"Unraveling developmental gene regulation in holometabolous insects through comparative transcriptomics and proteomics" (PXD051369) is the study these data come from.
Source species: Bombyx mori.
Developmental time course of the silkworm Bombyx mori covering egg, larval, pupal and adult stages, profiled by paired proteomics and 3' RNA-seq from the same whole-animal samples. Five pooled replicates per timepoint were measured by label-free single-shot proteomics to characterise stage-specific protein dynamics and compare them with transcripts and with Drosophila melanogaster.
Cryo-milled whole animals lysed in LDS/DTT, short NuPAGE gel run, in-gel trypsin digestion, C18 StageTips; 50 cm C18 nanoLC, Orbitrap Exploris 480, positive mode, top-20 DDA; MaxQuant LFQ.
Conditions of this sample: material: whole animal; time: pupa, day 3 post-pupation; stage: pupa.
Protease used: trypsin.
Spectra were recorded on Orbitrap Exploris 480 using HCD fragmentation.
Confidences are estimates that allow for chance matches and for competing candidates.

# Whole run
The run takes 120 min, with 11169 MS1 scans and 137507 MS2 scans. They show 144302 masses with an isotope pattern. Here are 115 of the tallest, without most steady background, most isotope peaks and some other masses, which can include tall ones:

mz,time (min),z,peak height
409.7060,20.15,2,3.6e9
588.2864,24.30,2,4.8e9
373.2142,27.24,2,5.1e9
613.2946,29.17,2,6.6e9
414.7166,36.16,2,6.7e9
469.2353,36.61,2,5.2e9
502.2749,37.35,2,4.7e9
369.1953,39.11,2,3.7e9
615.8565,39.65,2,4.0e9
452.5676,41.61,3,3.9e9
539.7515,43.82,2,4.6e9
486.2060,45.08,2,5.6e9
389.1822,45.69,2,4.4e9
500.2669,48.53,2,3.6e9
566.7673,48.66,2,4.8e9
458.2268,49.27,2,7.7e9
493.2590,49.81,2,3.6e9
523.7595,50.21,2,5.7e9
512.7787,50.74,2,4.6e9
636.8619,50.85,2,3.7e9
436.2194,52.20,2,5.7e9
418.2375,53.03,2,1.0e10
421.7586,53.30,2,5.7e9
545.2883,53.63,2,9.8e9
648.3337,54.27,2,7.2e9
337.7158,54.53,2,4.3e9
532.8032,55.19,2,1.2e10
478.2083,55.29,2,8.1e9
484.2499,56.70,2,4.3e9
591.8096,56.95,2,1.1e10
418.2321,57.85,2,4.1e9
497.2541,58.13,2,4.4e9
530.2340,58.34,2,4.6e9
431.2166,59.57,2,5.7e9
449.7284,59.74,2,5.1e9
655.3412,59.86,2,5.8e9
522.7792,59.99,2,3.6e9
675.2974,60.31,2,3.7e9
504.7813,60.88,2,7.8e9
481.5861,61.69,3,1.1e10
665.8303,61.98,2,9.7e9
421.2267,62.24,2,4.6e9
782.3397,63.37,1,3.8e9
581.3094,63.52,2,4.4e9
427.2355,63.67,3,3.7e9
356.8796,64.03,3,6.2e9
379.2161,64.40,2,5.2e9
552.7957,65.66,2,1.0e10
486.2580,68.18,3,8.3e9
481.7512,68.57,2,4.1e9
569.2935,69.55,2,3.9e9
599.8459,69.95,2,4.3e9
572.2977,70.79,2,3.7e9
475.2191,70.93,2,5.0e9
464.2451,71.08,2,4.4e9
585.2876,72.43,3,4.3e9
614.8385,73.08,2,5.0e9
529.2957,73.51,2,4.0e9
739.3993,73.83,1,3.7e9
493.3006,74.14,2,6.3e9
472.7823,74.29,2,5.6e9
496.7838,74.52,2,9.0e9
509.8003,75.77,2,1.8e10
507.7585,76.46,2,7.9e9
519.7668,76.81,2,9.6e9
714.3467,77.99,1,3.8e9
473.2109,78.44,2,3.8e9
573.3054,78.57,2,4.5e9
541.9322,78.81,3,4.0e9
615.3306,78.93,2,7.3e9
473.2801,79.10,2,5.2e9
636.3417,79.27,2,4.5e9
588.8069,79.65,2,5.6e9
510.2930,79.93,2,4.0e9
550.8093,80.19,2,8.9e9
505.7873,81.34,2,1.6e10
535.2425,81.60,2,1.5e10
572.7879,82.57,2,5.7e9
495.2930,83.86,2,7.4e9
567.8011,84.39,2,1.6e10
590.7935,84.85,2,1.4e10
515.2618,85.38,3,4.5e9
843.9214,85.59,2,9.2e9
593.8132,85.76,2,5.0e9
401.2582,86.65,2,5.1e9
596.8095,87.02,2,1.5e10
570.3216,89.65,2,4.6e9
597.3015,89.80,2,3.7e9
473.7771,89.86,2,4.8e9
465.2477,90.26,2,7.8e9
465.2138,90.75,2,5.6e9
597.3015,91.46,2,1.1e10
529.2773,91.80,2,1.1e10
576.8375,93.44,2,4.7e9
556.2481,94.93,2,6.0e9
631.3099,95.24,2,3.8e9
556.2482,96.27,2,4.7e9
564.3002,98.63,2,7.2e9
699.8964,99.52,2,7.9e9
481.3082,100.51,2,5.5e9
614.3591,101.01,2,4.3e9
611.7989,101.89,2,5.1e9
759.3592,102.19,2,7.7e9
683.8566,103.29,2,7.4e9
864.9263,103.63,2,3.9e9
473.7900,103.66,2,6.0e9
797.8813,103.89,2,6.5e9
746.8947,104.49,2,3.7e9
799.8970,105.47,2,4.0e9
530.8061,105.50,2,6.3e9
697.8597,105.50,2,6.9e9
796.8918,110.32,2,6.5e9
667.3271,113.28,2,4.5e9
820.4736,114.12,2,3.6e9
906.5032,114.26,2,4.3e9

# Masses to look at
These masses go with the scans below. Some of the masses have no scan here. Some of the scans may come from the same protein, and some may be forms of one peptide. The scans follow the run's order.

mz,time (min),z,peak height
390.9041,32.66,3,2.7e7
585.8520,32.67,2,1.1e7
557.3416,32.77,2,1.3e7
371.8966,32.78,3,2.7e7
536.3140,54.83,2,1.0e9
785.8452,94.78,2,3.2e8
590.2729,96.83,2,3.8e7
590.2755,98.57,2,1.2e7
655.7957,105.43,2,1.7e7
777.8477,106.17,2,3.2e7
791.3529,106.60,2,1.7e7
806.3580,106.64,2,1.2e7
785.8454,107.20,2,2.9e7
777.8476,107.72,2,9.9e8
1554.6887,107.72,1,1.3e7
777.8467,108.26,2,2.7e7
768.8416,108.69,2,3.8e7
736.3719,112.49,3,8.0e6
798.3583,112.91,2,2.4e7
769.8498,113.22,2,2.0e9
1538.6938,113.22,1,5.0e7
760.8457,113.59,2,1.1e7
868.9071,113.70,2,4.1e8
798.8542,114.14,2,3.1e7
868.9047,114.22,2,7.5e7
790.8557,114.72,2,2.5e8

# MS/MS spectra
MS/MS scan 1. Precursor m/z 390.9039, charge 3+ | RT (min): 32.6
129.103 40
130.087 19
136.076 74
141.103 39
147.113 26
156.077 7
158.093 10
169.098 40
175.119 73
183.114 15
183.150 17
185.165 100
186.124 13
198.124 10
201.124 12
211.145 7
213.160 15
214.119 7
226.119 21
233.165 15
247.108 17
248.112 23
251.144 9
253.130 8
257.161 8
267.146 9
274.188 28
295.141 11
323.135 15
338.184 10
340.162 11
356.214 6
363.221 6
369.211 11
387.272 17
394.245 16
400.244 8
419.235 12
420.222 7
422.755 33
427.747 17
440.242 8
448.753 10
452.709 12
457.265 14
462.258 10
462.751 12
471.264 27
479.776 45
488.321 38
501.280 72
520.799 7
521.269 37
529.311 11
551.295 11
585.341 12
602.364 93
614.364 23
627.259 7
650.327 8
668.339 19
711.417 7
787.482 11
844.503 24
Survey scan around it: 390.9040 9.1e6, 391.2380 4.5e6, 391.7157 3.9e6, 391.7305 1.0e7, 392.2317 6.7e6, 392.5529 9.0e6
Top hit: LVNGK[Carbamidomethyl]NTIVR [90%]
Source protein: Sex-specific storage-protein 1 (SP1, P09179)
Annotation:
175.12 y1+
274.19 y2+
387.27 y3+
488.32 y4+
602.36 y5+
787.48 y6+
394.25 y6++
844.50 y7+
422.76 y7++
479.78 y8++
529.31 y9++
213.16 b2+
158.09 y1-NH3+
257.16 y2-NH3+
585.34 y5-NH3+
471.26 y8-NH3++
520.80 y9-NH3++
185.17 a2+
186.12 int. VN-CO
214.12 int. VN

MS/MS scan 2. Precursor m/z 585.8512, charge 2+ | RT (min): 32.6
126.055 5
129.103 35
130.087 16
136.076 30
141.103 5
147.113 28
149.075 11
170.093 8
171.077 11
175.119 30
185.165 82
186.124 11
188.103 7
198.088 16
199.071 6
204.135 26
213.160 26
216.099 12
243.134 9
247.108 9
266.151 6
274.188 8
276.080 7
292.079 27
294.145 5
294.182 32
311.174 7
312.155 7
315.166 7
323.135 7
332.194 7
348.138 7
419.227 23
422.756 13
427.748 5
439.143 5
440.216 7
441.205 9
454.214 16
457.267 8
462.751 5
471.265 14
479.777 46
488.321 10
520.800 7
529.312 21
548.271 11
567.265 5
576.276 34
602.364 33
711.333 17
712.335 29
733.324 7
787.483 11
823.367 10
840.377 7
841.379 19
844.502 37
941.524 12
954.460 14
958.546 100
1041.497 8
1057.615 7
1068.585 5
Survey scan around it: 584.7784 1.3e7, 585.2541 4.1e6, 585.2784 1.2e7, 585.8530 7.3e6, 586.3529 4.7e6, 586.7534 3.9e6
The same neutral mass as scan 1, at another charge and at about the same time. Recurring here: scan 1's y2+, y4+, y5+, y6+, y7+, y7++, y8++ and y9++.
Top hit: LVNGK[Carbamidomethyl]NTIVR [90%]
Source protein: Sex-specific storage-protein 1 (SP1, P09179)
Annotation:
175.12 y1+
274.19 y2+
488.32 y4+
602.36 y5+
787.48 y6+
844.50 y7+
422.76 y7++
958.55 y8+
479.78 y8++
1057.62 y9+
529.31 y9++
213.16 b2+
941.52 y8-NH3+
471.27 y8-NH3++
520.80 y9-NH3++
185.17 a2+
188.10 int. NT-CO
198.09 int. NT-H2O
216.10 int. NT

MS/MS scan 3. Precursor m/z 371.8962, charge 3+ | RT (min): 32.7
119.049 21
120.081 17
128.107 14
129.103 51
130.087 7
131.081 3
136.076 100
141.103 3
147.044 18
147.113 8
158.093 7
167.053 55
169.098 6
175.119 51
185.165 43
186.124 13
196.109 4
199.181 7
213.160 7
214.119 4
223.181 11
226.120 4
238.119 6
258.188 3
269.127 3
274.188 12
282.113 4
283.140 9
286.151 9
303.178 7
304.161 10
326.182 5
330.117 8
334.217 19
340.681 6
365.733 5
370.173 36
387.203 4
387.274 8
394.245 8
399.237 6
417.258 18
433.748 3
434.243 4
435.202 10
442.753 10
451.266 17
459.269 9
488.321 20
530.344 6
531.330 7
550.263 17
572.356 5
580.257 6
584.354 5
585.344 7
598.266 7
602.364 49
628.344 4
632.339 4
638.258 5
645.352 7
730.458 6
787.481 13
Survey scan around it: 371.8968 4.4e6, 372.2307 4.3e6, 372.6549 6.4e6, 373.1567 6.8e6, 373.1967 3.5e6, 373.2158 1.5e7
Compared with scan 2, the neutral mass is about 57.02 Da lighter. Shared peaks include that scan's b2+, y1+, y2+, y4+ and y5+. Shifted by that mass, divided by the ion's charge: scan 2's y6+ to 730.46, y7+ to 787.48, y7++ to 394.25, y8++ to 451.27.
Top hit: LVNGKNTIVR [99%]
Source protein: Sex-specific storage-protein 1 (SP1, P09179)
Annotation:
175.12 y1+
274.19 y2+
387.27 y3+
488.32 y4+
602.36 y5+
730.46 y6+
365.73 y6++
787.48 y7+
394.25 y7++
451.27 y8++
213.16 b2+
158.09 y1-NH3+
584.35 y5-H2O+
442.75 y8-NH3++
185.17 a2+
399.24 int. VNGK

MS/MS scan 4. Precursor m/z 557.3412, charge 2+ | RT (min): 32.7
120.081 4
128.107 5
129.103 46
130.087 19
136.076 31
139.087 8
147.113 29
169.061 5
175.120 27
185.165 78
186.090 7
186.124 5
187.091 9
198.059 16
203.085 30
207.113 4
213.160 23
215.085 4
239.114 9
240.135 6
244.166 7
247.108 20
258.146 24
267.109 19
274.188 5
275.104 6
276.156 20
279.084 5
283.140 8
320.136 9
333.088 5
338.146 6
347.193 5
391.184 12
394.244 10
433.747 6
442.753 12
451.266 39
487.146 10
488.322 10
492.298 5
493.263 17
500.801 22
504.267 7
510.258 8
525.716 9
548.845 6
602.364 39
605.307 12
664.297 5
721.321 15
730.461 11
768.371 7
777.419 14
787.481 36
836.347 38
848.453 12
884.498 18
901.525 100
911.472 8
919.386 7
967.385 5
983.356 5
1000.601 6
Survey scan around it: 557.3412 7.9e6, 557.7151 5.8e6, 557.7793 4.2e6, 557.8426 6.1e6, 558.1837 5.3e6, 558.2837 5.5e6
Same neutral mass as scan 3, at another charge and at about the same time. Recurring here: that scan's y1+, y2+, y4+, y5+, y6+, y7+, y7++ and y8++.
Top hit: LVNGKNTIVR [99%]
Source protein: Sex-specific storage-protein 1 (SP1, P09179)
Annotation:
175.12 y1+
274.19 y2+
488.32 y4+
602.36 y5+
730.46 y6+
787.48 y7+
394.24 y7++
901.53 y8+
451.27 y8++
1000.60 y9+
500.80 y9++
213.16 b2+
884.50 y8-NH3+
442.75 y8-NH3++
185.17 a2+
186.12 int. GK
Probably mixed in: HEAPGIYAEK, 2+, precursor 557.78. Ions: y1+ 147.11, b2+ 267.11, y2+ 276.16, b3+ 338.15, y3+ 347.19, y4+ 510.26, b6+ 605.31, b7+ 768.37, y7+ 777.42, y8+ 848.45

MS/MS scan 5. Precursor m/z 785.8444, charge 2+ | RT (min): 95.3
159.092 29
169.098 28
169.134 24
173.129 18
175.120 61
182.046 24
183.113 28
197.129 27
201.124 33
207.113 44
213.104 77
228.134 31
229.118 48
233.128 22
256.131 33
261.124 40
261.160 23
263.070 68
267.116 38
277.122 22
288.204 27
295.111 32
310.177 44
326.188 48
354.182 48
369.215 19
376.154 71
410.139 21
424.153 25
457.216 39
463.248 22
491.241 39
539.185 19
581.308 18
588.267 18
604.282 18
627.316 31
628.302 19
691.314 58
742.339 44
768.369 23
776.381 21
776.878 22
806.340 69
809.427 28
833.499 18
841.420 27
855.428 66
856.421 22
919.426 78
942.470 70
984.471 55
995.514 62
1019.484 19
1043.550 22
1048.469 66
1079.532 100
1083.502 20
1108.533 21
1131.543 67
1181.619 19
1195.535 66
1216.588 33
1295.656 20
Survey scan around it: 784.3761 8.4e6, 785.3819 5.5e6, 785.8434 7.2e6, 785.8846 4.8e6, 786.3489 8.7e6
Top hit: LDM[Oxidation]FELDSFM[Oxidation]YK [99%]
Source protein: Sex-specific storage-protein 1 (SP1, P09179)
Annotation:
310.18 y2+
457.22 y3+
604.28 y4+
691.31 y5+
806.34 y6+
919.43 y7+
1048.47 y8+
1195.54 y9+
229.12 b2+
376.15 b3+
627.32 y5-CH4SO+
742.34 y6-CH4SO+
855.43 y7-CH4SO+
984.47 y8-CH4SO+
1131.54 y9-CH4SO+
588.27 b5-CH4SO+
201.12 a2+
410.14 int. DM[Oxidation]F
424.15 int. M[Oxidation]FE
539.19 int. DM[Oxidation]FE

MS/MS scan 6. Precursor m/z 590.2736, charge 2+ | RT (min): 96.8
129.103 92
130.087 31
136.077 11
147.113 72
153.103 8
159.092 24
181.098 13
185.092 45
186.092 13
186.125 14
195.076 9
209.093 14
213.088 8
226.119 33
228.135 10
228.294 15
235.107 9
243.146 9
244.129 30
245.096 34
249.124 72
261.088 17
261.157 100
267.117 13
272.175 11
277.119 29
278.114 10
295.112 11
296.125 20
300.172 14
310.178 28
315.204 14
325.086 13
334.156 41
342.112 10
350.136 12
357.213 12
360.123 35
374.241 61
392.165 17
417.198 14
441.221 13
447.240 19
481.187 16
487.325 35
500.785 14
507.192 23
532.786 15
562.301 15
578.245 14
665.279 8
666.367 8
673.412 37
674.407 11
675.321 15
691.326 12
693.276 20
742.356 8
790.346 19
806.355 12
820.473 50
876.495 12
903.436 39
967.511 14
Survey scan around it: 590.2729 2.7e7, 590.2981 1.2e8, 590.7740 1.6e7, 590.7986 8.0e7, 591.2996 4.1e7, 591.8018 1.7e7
Top hit: FELDSFMYK [99%]
Source protein: Sex-specific storage-protein 1 (SP1, P09179)
Annotation:
147.11 y1+
310.18 y2+
441.22 y3+
675.32 y5+
790.35 y6+
903.44 y7+
277.12 b2+
129.10 y1-H2O+
130.09 y1-NH3+
249.12 a2+
350.14 int. DSF
136.08 imm(Y)

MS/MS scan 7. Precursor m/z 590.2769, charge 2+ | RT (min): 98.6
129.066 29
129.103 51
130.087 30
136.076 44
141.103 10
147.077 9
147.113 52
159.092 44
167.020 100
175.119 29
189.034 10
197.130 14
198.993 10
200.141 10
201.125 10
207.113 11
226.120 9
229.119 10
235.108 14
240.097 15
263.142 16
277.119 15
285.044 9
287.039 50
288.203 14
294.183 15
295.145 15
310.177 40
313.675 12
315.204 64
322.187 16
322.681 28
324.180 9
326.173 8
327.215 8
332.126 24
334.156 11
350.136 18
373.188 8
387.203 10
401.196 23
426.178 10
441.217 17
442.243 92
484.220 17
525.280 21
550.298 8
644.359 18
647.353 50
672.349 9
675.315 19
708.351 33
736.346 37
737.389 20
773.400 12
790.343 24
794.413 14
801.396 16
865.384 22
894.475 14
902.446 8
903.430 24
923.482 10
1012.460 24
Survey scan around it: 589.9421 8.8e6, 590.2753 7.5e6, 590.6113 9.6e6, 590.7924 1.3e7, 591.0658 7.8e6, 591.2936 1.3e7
The same precursor as scan 6, but 2 min later. Recurring here: scan 6's b2+, y1+, y2+, y3+, y5+, y6+ and y7+.
Top hit: FELDSFMYK [99%]
Source protein: Sex-specific storage-protein 1 (SP1, P09179)
Annotation:
147.11 y1+
310.18 y2+
441.22 y3+
675.32 y5+
790.34 y6+
903.43 y7+
277.12 b2+
129.10 y1-H2O+
130.09 y1-NH3+
136.08 imm(Y)

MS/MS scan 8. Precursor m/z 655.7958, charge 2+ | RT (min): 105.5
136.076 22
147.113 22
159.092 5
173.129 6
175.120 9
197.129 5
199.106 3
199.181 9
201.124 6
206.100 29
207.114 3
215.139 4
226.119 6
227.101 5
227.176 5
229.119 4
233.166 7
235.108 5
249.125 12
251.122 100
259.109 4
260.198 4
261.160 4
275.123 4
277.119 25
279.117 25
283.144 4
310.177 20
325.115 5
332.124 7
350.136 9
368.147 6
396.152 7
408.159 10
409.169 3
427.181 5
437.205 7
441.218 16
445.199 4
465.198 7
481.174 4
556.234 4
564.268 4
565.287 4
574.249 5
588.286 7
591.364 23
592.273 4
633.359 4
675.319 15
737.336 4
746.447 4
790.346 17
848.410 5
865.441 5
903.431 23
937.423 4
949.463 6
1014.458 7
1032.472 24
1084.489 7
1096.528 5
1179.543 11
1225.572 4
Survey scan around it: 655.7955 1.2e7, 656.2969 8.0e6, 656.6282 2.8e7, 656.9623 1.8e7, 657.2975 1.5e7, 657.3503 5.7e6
Relative to scan 7, this peptide measures about 131.04 Da heavier. The peaks in common include that scan's y1+, y2+, y3+, y5+, y6+ and y7+. Moved by the same mass: scan 7's b2+ to 408.16 (b3+ here).
Top hit: MFELDSFMYK [99%]
Source protein: Sex-specific storage-protein 1 (SP1, P09179)
Annotation:
147.11 y1+
310.18 y2+
441.22 y3+
588.29 y4+
675.32 y5+
790.35 y6+
903.43 y7+
1032.47 y8+
1179.54 y9+
279.12 b2+
408.16 b3+
1014.46 y8-H2O+
251.12 a2+
201.12 int. LD-CO
207.11 int. SF-CO
229.12 int. LD
235.11 int. SF
249.13 int. FE-CO
259.11 int. FE-H2O
277.12 int. FE
332.12 int. DSF-H2O
350.14 int. DSF
481.17 int. DSFM
136.08 imm(Y)

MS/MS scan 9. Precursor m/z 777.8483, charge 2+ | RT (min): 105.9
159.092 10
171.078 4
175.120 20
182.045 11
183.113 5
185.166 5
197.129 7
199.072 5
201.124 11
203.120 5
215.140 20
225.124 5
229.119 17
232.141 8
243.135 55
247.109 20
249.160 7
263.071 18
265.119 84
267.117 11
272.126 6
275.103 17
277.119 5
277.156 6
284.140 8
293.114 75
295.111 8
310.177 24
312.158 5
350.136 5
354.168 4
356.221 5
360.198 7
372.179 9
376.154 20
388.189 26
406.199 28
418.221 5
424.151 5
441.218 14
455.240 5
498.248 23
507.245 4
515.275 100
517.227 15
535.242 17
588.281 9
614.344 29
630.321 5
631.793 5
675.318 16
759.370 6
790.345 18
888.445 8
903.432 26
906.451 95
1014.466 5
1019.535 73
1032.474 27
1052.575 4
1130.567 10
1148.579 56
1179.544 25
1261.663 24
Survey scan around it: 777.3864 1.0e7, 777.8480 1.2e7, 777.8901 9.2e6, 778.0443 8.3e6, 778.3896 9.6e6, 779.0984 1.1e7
Compared with scan 5, this peptide measures about 15.99 Da lighter. The peaks in common include scan 5's b2+, b3+ and y2+. Shifted by that mass: that scan's y3+ to 441.22, y4+ to 588.28, y5+ to 675.32, y6+ to 790.35, y7+ to 903.43.
Top hit: LDM[Oxidation]FELDSFMYK [99%]
Source protein: Sex-specific storage-protein 1 (SP1, P09179)
Annotation:
310.18 y2+
441.22 y3+
588.28 y4+
675.32 y5+
790.35 y6+
903.43 y7+
1032.47 y8+
1179.54 y9+
229.12 b2+
376.15 b3+
1014.47 y8-H2O+
312.16 b3-CH4SO+
201.12 a2+
Probably mixed in: EYLEIEYVPWGR, 2+, precursor 777.38. Ions: y1+ 175.12, y2+ 232.14, b2+ 293.11, b3+ 406.20, y3+ 418.22, y4+ 515.28, b4+ 535.24, y5+ 614.34, y7+ 906.45, y8+ 1019.54, y9+ 1148.58, y10+ 1261.66

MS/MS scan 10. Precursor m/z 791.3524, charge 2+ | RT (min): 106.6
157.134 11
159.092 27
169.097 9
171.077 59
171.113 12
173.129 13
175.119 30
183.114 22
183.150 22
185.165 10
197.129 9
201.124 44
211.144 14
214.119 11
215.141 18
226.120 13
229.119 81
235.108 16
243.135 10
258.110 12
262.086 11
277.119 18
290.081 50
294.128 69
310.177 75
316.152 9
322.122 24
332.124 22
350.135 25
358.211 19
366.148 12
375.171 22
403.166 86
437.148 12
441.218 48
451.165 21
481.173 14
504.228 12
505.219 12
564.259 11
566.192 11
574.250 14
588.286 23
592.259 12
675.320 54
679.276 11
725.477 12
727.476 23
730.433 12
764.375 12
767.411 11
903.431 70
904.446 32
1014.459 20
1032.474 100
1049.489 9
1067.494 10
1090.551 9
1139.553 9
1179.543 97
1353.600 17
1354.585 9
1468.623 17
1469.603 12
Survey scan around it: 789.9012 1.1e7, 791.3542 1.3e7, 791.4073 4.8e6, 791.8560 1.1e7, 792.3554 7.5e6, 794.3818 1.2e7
Top hit: no peptide assigned

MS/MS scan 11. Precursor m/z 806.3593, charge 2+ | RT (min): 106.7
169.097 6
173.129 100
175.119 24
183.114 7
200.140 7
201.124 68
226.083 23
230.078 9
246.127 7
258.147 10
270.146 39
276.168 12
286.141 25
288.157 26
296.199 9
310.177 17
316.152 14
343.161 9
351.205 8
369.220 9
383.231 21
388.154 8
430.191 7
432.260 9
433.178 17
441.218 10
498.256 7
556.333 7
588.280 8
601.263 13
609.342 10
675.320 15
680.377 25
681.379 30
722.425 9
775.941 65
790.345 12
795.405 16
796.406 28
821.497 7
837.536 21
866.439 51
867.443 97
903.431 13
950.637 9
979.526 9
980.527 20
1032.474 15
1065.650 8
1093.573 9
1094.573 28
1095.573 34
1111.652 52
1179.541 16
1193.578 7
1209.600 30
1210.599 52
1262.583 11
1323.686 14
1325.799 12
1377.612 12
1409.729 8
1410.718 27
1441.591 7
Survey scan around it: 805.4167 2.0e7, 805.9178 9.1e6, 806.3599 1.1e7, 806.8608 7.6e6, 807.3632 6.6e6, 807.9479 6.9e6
Top hit: [Carbamidomethyl]-LDM[Oxidation]FELDSFMYK [35%]
Source protein: Sex-specific storage-protein 1 (SP1, P09179), if the peptide is right
Annotation:
310.18 y2+
441.22 y3+
675.32 y5+
790.35 y6+
903.43 y7+
1032.47 y8+
1179.54 y9+
286.14 b2+
433.18 b3+
1262.58 y10-CH4SO+
1377.61 y11-CH4SO+
258.15 a2+

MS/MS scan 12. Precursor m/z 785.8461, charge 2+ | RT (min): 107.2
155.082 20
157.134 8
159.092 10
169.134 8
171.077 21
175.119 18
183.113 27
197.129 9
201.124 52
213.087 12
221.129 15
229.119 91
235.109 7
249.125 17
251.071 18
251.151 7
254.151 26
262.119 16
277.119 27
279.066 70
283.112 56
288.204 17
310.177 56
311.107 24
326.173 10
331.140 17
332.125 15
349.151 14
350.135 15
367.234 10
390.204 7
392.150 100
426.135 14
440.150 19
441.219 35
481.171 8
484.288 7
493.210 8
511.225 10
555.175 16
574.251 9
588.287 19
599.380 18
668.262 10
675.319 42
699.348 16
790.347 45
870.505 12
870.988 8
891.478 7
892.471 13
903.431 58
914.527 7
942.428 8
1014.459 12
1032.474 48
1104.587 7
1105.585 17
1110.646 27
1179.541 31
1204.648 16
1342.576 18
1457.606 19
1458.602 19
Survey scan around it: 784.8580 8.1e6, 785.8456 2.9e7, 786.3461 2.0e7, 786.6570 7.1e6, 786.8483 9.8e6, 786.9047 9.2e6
Relative to scan 9, the neutral mass is about 16.00 Da heavier. The peaks in common include scan 9's y2+, y3+, y4+, y5+, y6+, y7+, y8+ and y9+. Moved by the same mass: that scan's b3+ to 392.15.
Top hit: LDM[Dioxidation]FELDSFMYK [90%]
Source protein: Sex-specific storage-protein 1 (SP1, P09179)
Annotation:
310.18 y2+
441.22 y3+
588.29 y4+
675.32 y5+
790.35 y6+
903.43 y7+
1032.47 y8+
1179.54 y9+
1342.58 y10+
1457.61 y11+
229.12 b2+
392.15 b3+
668.26 b5+
1014.46 y8-H2O+
201.12 a2+
235.11 int. SF
249.13 int. FE-CO
251.07 int. DM[Dioxidation]-CO
277.12 int. FE
279.07 int. DM[Dioxidation]
283.11 int. M[Dioxidation]F-CO
311.11 int. M[Dioxidation]F
332.13 int. DSF-H2O
350.14 int. DSF
390.20 int. FEL
426.14 int. DM[Dioxidation]F
440.15 int. M[Dioxidation]FE
555.18 int. DM[Dioxidation]FE
1458.60 y11+ isotope

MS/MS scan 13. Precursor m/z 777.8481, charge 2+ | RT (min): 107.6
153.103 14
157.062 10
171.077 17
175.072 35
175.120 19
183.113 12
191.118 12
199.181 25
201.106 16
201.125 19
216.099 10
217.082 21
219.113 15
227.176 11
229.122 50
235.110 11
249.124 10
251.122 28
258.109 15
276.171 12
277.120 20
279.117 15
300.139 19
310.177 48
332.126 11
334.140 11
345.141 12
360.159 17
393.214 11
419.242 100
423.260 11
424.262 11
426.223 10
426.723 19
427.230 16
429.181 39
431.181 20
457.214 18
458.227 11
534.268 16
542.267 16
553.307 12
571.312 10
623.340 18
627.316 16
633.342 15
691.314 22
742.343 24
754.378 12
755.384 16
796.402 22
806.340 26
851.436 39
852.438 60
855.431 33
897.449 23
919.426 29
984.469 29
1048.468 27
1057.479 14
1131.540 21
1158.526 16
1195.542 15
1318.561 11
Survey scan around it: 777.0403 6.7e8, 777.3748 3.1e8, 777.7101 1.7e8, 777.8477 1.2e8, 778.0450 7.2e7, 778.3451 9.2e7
Against scan 5, this peptide measures about 15.99 Da lighter. Shared peaks include that scan's b2+, y2+, y3+, y5+, y6+, y7+, y8+ and y9+. Shifted by that mass: scan 5's b3+ to 360.16.
Top hit: LDMFELDSFM[Oxidation]YK [99%]
Source protein: Sex-specific storage-protein 1 (SP1, P09179)
Annotation:
310.18 y2+
457.21 y3+
691.31 y5+
806.34 y6+
919.43 y7+
1048.47 y8+
1195.54 y9+
229.12 b2+
360.16 b3+
393.21 y3-CH4SO+
627.32 y5-CH4SO+
742.34 y6-CH4SO+
855.43 y7-CH4SO+
984.47 y8-CH4SO+
1131.54 y9-CH4SO+
201.13 a2+

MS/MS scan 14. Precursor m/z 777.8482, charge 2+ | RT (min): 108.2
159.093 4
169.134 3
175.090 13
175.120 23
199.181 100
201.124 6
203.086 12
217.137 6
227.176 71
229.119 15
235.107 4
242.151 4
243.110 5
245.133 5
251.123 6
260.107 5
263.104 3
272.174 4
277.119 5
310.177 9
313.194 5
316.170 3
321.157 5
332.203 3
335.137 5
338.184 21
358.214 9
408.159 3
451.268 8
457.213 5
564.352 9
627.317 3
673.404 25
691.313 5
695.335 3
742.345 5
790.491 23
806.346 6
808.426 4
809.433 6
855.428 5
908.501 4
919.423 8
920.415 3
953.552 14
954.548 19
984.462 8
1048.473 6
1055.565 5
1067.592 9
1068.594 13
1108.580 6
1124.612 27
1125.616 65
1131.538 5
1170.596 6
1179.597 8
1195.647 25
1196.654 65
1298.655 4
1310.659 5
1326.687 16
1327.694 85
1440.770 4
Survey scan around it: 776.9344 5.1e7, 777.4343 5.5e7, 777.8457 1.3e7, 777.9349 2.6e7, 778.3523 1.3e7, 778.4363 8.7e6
The same precursor as scan 13. The peaks in common include scan 13's b2+, y2+, y3+, y5+, y6+, y7+ and y8+.
Top hit: LDMFELDSFM[Oxidation]YK [90%]
Source protein: Sex-specific storage-protein 1 (SP1, P09179)
Annotation:
310.18 y2+
457.21 y3+
691.31 y5+
806.35 y6+
919.42 y7+
1048.47 y8+
229.12 b2+
627.32 y5-CH4SO+
742.35 y6-CH4SO+
855.43 y7-CH4SO+
1131.54 y9-CH4SO+
201.12 a2+

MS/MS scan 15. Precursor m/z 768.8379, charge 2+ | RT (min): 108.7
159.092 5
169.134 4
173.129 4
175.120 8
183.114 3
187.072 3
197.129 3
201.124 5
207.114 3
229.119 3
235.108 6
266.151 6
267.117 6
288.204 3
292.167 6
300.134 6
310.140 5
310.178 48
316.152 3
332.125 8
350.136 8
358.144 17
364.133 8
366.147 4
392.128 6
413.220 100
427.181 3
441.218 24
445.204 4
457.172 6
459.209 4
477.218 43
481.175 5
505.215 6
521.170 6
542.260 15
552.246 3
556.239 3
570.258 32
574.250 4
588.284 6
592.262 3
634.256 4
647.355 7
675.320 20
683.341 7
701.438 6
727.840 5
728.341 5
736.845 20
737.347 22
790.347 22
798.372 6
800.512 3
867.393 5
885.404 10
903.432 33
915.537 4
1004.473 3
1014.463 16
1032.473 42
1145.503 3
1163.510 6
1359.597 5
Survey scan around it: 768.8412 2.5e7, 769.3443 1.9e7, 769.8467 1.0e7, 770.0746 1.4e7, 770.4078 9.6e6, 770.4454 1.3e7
Relative to scan 9, the neutral mass is about 18.02 Da lighter. Recurring here: that scan's y2+, y3+, y4+, y5+, y6+, y7+ and y8+.
Top hit: LD[Dehydrated]M[Oxidation]FELDSFMYK [85%]
Source protein: Sex-specific storage-protein 1 (SP1, P09179)
Annotation:
310.18 y2+
441.22 y3+
588.28 y4+
675.32 y5+
790.35 y6+
903.43 y7+
1032.47 y8+
358.14 b3+
505.22 b4+
634.26 b5+
292.17 y2-H2O+
1014.46 y8-H2O+
1359.60 y11-CH4SO+
570.26 b5-CH4SO+
683.34 b6-CH4SO+
798.37 b7-CH4SO+
885.40 b8-CH4SO+
1163.51 b10-CH4SO+
183.11 a2+
477.22 a4+
736.85 precursor-CH4SO++
316.15 int. LDS
332.13 int. DSF-H2O
350.14 int. DSF
366.15 int. SFM
392.13 int. D[Dehydrated]M[Oxidation]F
481.18 int. DSFM
521.17 int. D[Dehydrated]M[Oxidation]FE
737.35 precursor-CH4SO++ isotope

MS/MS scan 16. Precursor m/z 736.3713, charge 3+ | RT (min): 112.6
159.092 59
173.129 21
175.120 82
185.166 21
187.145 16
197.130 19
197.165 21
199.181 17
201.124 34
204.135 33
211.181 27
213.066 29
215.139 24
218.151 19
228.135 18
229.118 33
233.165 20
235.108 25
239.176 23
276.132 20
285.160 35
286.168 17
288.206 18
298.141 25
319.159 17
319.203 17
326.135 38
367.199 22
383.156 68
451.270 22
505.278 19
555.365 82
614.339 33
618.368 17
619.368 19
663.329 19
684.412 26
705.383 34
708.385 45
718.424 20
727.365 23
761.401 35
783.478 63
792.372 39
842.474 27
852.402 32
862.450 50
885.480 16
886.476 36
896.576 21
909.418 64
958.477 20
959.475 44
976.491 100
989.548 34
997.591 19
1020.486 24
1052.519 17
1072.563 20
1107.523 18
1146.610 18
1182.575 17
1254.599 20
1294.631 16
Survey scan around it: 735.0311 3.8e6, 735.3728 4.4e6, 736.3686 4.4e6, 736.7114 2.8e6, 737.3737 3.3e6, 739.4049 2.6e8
Top hit: unassigned

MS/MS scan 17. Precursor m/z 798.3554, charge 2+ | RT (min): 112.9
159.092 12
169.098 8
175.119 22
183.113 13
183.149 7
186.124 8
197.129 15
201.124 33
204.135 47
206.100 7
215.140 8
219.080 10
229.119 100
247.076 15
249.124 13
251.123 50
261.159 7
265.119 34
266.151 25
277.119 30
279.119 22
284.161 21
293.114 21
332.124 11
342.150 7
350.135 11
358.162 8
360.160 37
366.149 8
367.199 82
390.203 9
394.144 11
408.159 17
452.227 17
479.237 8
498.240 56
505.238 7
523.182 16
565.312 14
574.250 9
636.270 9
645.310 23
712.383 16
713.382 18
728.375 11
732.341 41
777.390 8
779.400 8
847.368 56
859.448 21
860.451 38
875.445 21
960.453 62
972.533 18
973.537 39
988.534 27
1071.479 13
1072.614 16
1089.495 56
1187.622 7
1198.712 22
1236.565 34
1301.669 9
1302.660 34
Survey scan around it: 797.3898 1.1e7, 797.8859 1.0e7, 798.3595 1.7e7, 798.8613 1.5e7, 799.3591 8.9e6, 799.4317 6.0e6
Top hit: no reliable match

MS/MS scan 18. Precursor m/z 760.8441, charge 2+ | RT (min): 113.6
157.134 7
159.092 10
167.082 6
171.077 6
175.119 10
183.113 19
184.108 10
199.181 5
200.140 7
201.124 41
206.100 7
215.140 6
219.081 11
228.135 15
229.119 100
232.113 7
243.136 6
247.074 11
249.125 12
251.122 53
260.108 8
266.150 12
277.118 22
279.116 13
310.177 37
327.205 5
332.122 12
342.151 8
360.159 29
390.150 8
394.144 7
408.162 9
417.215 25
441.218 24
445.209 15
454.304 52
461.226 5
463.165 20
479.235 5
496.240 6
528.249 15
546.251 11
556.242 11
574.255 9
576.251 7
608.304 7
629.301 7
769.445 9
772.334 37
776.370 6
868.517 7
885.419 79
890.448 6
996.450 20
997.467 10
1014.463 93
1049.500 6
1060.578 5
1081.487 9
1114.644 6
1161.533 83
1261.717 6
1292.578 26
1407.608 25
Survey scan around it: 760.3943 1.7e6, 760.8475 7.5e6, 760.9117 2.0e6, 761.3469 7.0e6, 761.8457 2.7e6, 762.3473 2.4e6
Relative to scan 13, the neutral mass is about 34.01 Da lighter. Recurring here: that scan's b2+, b3+ and y2+. Moved by the same mass: scan 13's y6+ to 772.33, y7+ to 885.42, y8+ to 1014.46, y9+ to 1161.53.
Top hit: LDMFELD[Dehydrated]SFMYK [60%] / LDMFELDS[Dehydrated]FMYK [30%]
Source protein: Sex-specific storage-protein 1 (SP1, P09179)
Annotation for the leading candidate:
310.18 y2+
441.22 y3+
772.33 y6+
885.42 y7+
1014.46 y8+
1161.53 y9+
1292.58 y10+
1407.61 y11+
229.12 b2+
360.16 b3+
996.45 y8-H2O+
342.15 b3-H2O+
201.12 a2+
215.14 int. EL-CO
219.08 int. DM-CO
243.14 int. EL
247.07 int. DM
249.13 int. FE-CO
251.12 int. MF-CO
277.12 int. FE
279.12 int. MF
390.15 int. MFE-H2O
394.14 int. DMF
408.16 int. MFE
445.21 int. LD[Dehydrated]SF
463.17 int. D[Dehydrated]SFM

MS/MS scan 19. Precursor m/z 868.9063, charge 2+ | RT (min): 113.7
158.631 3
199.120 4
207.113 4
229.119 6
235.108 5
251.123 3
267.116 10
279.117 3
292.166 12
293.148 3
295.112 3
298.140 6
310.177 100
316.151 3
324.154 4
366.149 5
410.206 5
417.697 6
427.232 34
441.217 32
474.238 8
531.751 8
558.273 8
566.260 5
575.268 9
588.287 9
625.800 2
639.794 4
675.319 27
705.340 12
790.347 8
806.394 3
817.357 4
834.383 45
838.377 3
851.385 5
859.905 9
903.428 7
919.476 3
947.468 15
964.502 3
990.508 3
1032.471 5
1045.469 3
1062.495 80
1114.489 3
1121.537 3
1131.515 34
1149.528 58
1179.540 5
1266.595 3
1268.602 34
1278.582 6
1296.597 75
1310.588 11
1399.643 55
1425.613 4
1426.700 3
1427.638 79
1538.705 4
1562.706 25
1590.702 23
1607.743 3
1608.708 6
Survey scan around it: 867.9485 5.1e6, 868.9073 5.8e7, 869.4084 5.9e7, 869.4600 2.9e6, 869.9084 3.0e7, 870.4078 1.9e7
Compared with scan 8, the neutral mass is about 426.22 Da heavier. The peaks in common include that scan's y2+, y3+, y4+, y5+, y6+, y7+, y8+ and y9+. Moved by the same mass: scan 8's b2+ to 705.34 (b5+ here), b3+ to 834.38 (b6+ here).
Top hit: [Acetyl]-RLDMFELDSFMYK [80%]
Source protein: Sex-specific storage-protein 1 (SP1, P09179), if the peptide is right
Annotation:
310.18 y2+
441.22 y3+
588.29 y4+
675.32 y5+
790.35 y6+
903.43 y7+
1032.47 y8+
1179.54 y9+
1310.59 y10+
1425.61 y11+
1538.71 y12+
199.12 b1+
427.23 b3+
558.27 b4+
705.34 b5+
834.38 b6+
417.70 b6++
947.47 b7+
474.24 b7++
1062.50 b8+
531.75 b8++
1149.53 b9+
575.27 b9++
1296.60 b10+
1427.64 b11+
1590.70 b12+
292.17 y2-H2O+
293.15 y2-NH3+
410.21 b3-NH3+
817.36 b6-NH3+
1045.47 b8-NH3+
1131.52 b9-H2O+
566.26 b9-H2O++
1278.58 b10-H2O+
639.79 b10-H2O++
806.39 a6+
919.48 a7+
1121.54 a9+
1268.60 a10+
1399.64 a11+
1562.71 a12+
859.91 precursor-H2O++
207.11 int. SF-CO
229.12 int. LD
235.11 int. SF
251.12 int. MF-CO
267.12 int. MY-CO
279.12 int. MF
295.11 int. MY
298.14 int. LDS-H2O
316.15 int. LDS
366.15 int. SFM

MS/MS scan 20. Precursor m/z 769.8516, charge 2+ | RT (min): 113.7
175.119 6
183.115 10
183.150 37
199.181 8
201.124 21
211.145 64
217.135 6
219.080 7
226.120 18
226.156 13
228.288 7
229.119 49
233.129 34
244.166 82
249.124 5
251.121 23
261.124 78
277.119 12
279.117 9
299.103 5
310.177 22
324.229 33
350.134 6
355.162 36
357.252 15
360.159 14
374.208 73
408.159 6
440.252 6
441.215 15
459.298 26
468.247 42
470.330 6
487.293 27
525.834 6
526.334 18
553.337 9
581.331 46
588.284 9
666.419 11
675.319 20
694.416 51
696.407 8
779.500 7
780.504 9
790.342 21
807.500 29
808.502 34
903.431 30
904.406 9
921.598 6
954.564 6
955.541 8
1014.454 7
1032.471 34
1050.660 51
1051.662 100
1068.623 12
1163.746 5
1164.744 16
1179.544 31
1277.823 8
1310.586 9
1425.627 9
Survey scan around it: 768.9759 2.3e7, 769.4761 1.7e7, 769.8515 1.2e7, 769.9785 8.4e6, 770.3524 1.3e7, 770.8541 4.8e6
Relative to scan 13, the neutral mass is about 15.99 Da lighter. Recurring here: scan 13's b2+, b3+ and y2+. Moved by the same mass: that scan's y3+ to 441.22, y5+ to 675.32, y6+ to 790.34, y7+ to 903.43, y8+ to 1032.47.
Top hit: LDMFELDSFMYK [99%]
Source protein: Sex-specific storage-protein 1 (SP1, P09179)
Annotation:
310.18 y2+
441.22 y3+
588.28 y4+
675.32 y5+
790.34 y6+
903.43 y7+
1032.47 y8+
1179.54 y9+
1310.59 y10+
1425.63 y11+
229.12 b2+
360.16 b3+
1014.45 y8-H2O+
201.12 a2+
350.13 int. DSF
408.16 int. MFE
Probably mixed in: YPIIPQEILILPK, 2+, precursor 768.98. Ions: y2+ 244.17, b2+ 261.12, y3+ 357.25, b3+ 374.21, b4+ 487.29, y9+ 1050.66, y10+ 1163.75

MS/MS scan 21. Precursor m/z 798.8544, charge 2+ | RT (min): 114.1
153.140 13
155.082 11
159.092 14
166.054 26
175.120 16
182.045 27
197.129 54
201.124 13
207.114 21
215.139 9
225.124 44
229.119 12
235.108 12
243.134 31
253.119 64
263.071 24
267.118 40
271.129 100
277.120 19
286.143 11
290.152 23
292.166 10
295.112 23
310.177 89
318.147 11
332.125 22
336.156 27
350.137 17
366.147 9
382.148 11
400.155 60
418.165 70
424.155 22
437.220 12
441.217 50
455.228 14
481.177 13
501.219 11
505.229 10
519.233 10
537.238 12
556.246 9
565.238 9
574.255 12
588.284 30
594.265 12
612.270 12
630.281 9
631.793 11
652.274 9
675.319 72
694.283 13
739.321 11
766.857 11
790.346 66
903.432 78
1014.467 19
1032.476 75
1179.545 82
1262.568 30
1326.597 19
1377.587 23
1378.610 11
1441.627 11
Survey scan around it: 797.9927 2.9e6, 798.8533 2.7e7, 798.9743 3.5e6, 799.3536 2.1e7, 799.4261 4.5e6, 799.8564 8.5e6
Compared with scan 9, the neutral mass is about 42.01 Da heavier. The peaks in common include that scan's y2+, y3+, y4+, y5+, y6+, y7+, y8+ and y9+. Shifted by that mass: that scan's b2+ to 271.13, b3+ to 418.17.
Top hit: [Acetyl]-LDM[Oxidation]FELDSFMYK [85%]
Source protein: Sex-specific storage-protein 1 (SP1, P09179)
Annotation:
310.18 y2+
441.22 y3+
588.28 y4+
675.32 y5+
790.35 y6+
903.43 y7+
1032.48 y8+
1179.55 y9+
271.13 b2+
418.17 b3+
565.24 b4+
694.28 b5+
292.17 y2-H2O+
1014.47 y8-H2O+
253.12 b2-H2O+
400.16 b3-H2O+
630.28 b5-CH4SO+
243.13 a2+
537.24 a4+
766.86 precursor-CH4SO++
201.12 int. LD-CO
207.11 int. SF-CO
229.12 int. LD
235.11 int. SF
263.07 int. DM[Oxidation]
267.12 int. M[Oxidation]F-CO
277.12 int. FE
295.11 int. M[Oxidation]F
332.13 int. DSF-H2O
350.14 int. DSF
366.15 int. SFM
424.16 int. M[Oxidation]FE
481.18 int. DSFM
505.23 int. FELD

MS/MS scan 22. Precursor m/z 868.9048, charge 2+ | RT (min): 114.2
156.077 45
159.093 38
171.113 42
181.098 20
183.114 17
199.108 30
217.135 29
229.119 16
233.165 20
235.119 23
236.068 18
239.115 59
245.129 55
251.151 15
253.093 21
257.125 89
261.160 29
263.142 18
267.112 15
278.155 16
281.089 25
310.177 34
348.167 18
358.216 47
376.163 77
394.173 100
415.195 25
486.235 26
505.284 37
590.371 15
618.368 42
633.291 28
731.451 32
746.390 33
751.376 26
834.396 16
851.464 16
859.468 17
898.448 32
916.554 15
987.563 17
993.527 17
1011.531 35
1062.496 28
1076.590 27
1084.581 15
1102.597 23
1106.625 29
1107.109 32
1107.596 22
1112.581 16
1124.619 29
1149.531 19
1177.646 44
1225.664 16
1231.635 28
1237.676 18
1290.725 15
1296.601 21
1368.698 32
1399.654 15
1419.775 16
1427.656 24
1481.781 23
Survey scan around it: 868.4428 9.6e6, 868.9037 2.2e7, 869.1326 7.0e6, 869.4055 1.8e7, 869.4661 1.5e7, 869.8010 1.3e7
Top hit: no reliable match

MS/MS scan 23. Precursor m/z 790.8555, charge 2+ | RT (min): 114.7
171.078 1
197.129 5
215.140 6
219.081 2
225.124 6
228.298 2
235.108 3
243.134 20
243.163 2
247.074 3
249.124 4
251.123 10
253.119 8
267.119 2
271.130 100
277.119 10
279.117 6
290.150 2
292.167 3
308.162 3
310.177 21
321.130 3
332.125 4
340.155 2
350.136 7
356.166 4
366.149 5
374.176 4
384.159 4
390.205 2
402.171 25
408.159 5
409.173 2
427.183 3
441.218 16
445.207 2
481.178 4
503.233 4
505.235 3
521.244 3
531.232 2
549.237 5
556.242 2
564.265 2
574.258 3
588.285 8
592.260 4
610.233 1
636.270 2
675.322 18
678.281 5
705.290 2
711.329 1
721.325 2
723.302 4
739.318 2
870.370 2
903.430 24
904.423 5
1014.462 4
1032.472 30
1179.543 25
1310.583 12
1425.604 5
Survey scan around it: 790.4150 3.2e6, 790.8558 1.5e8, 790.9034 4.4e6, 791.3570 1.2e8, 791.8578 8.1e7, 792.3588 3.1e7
Relative to scan 21, this peptide measures about 16.00 Da lighter. Shared peaks include scan 21's b2+, y2+, y3+, y4+, y5+, y7+, y8+ and y9+. Moved by the same mass: that scan's b3+ to 402.17, b4+ to 549.24, b5+ to 678.28.
Top hit: [Acetyl]-LDMFELDSFMYK [85%]
Source protein: Sex-specific storage-protein 1 (SP1, P09179)
Annotation:
310.18 y2+
441.22 y3+
588.29 y4+
675.32 y5+
903.43 y7+
1032.47 y8+
1179.54 y9+
1310.58 y10+
1425.60 y11+
271.13 b2+
402.17 b3+
549.24 b4+
678.28 b5+
292.17 y2-H2O+
1014.46 y8-H2O+
253.12 b2-H2O+
384.16 b3-H2O+
531.23 b4-H2O+
243.13 a2+
374.18 a3+
521.24 a4+
219.08 int. DM-CO
235.11 int. SF
247.07 int. DM
249.12 int. FE-CO
251.12 int. MF-CO
277.12 int. FE
279.12 int. MF
332.13 int. DSF-H2O
350.14 int. DSF
366.15 int. SFM
390.21 int. FEL
408.16 int. MFE
481.18 int. DSFM

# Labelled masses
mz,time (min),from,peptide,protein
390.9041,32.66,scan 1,LVNGK[Carbamidomethyl]NTIVR,SP1
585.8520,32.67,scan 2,LVNGK[Carbamidomethyl]NTIVR,SP1
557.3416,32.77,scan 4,LVNGKNTIVR,SP1
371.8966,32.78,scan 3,LVNGKNTIVR,SP1
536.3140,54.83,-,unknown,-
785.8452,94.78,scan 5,LDM[Oxidation]FELDSFM[Oxidation]YK,SP1
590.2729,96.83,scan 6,FELDSFMYK,SP1
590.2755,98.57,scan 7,FELDSFMYK,SP1
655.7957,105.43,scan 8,MFELDSFMYK,SP1
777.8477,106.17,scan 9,LDM[Oxidation]FELDSFMYK,SP1
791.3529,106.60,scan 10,unknown,-
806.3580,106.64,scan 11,[Carbamidomethyl]-LDM[Oxidation]FELDSFMYK (only a guess),"SP1, if the peptide is right"
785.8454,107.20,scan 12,LDM[Dioxidation]FELDSFMYK,SP1
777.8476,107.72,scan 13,LDMFELDSFM[Oxidation]YK,SP1
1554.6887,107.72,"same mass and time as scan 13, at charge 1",LDMFELDSFM[Oxidation]YK,SP1
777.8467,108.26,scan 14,LDMFELDSFM[Oxidation]YK,SP1
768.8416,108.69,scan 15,LD[Dehydrated]M[Oxidation]FELDSFMYK,SP1
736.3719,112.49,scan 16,unknown,-
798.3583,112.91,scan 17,unknown,-
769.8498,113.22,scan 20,LDMFELDSFMYK,SP1
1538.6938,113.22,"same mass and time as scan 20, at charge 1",LDMFELDSFMYK,SP1
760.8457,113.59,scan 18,LDMFELD[Dehydrated]SFMYK (site uncertain),SP1
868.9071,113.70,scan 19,[Acetyl]-RLDMFELDSFMYK (uncertain),"SP1, if the peptide is right"
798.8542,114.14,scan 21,[Acetyl]-LDM[Oxidation]FELDSFMYK,SP1
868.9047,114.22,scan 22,unknown,-
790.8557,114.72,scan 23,[Acetyl]-LDMFELDSFMYK,SP1

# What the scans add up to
- Scans 1, 2, 3, 4, 5, 6, 7, 8, 9, 12, 13, 14, 15, 18, 20, 21 and 23: 4 peptides of Sex-specific storage-protein 1 (SP1, P09179). These scans cover residues 551-572 of its 747 residues. Scans 11 and 19 may belong here too.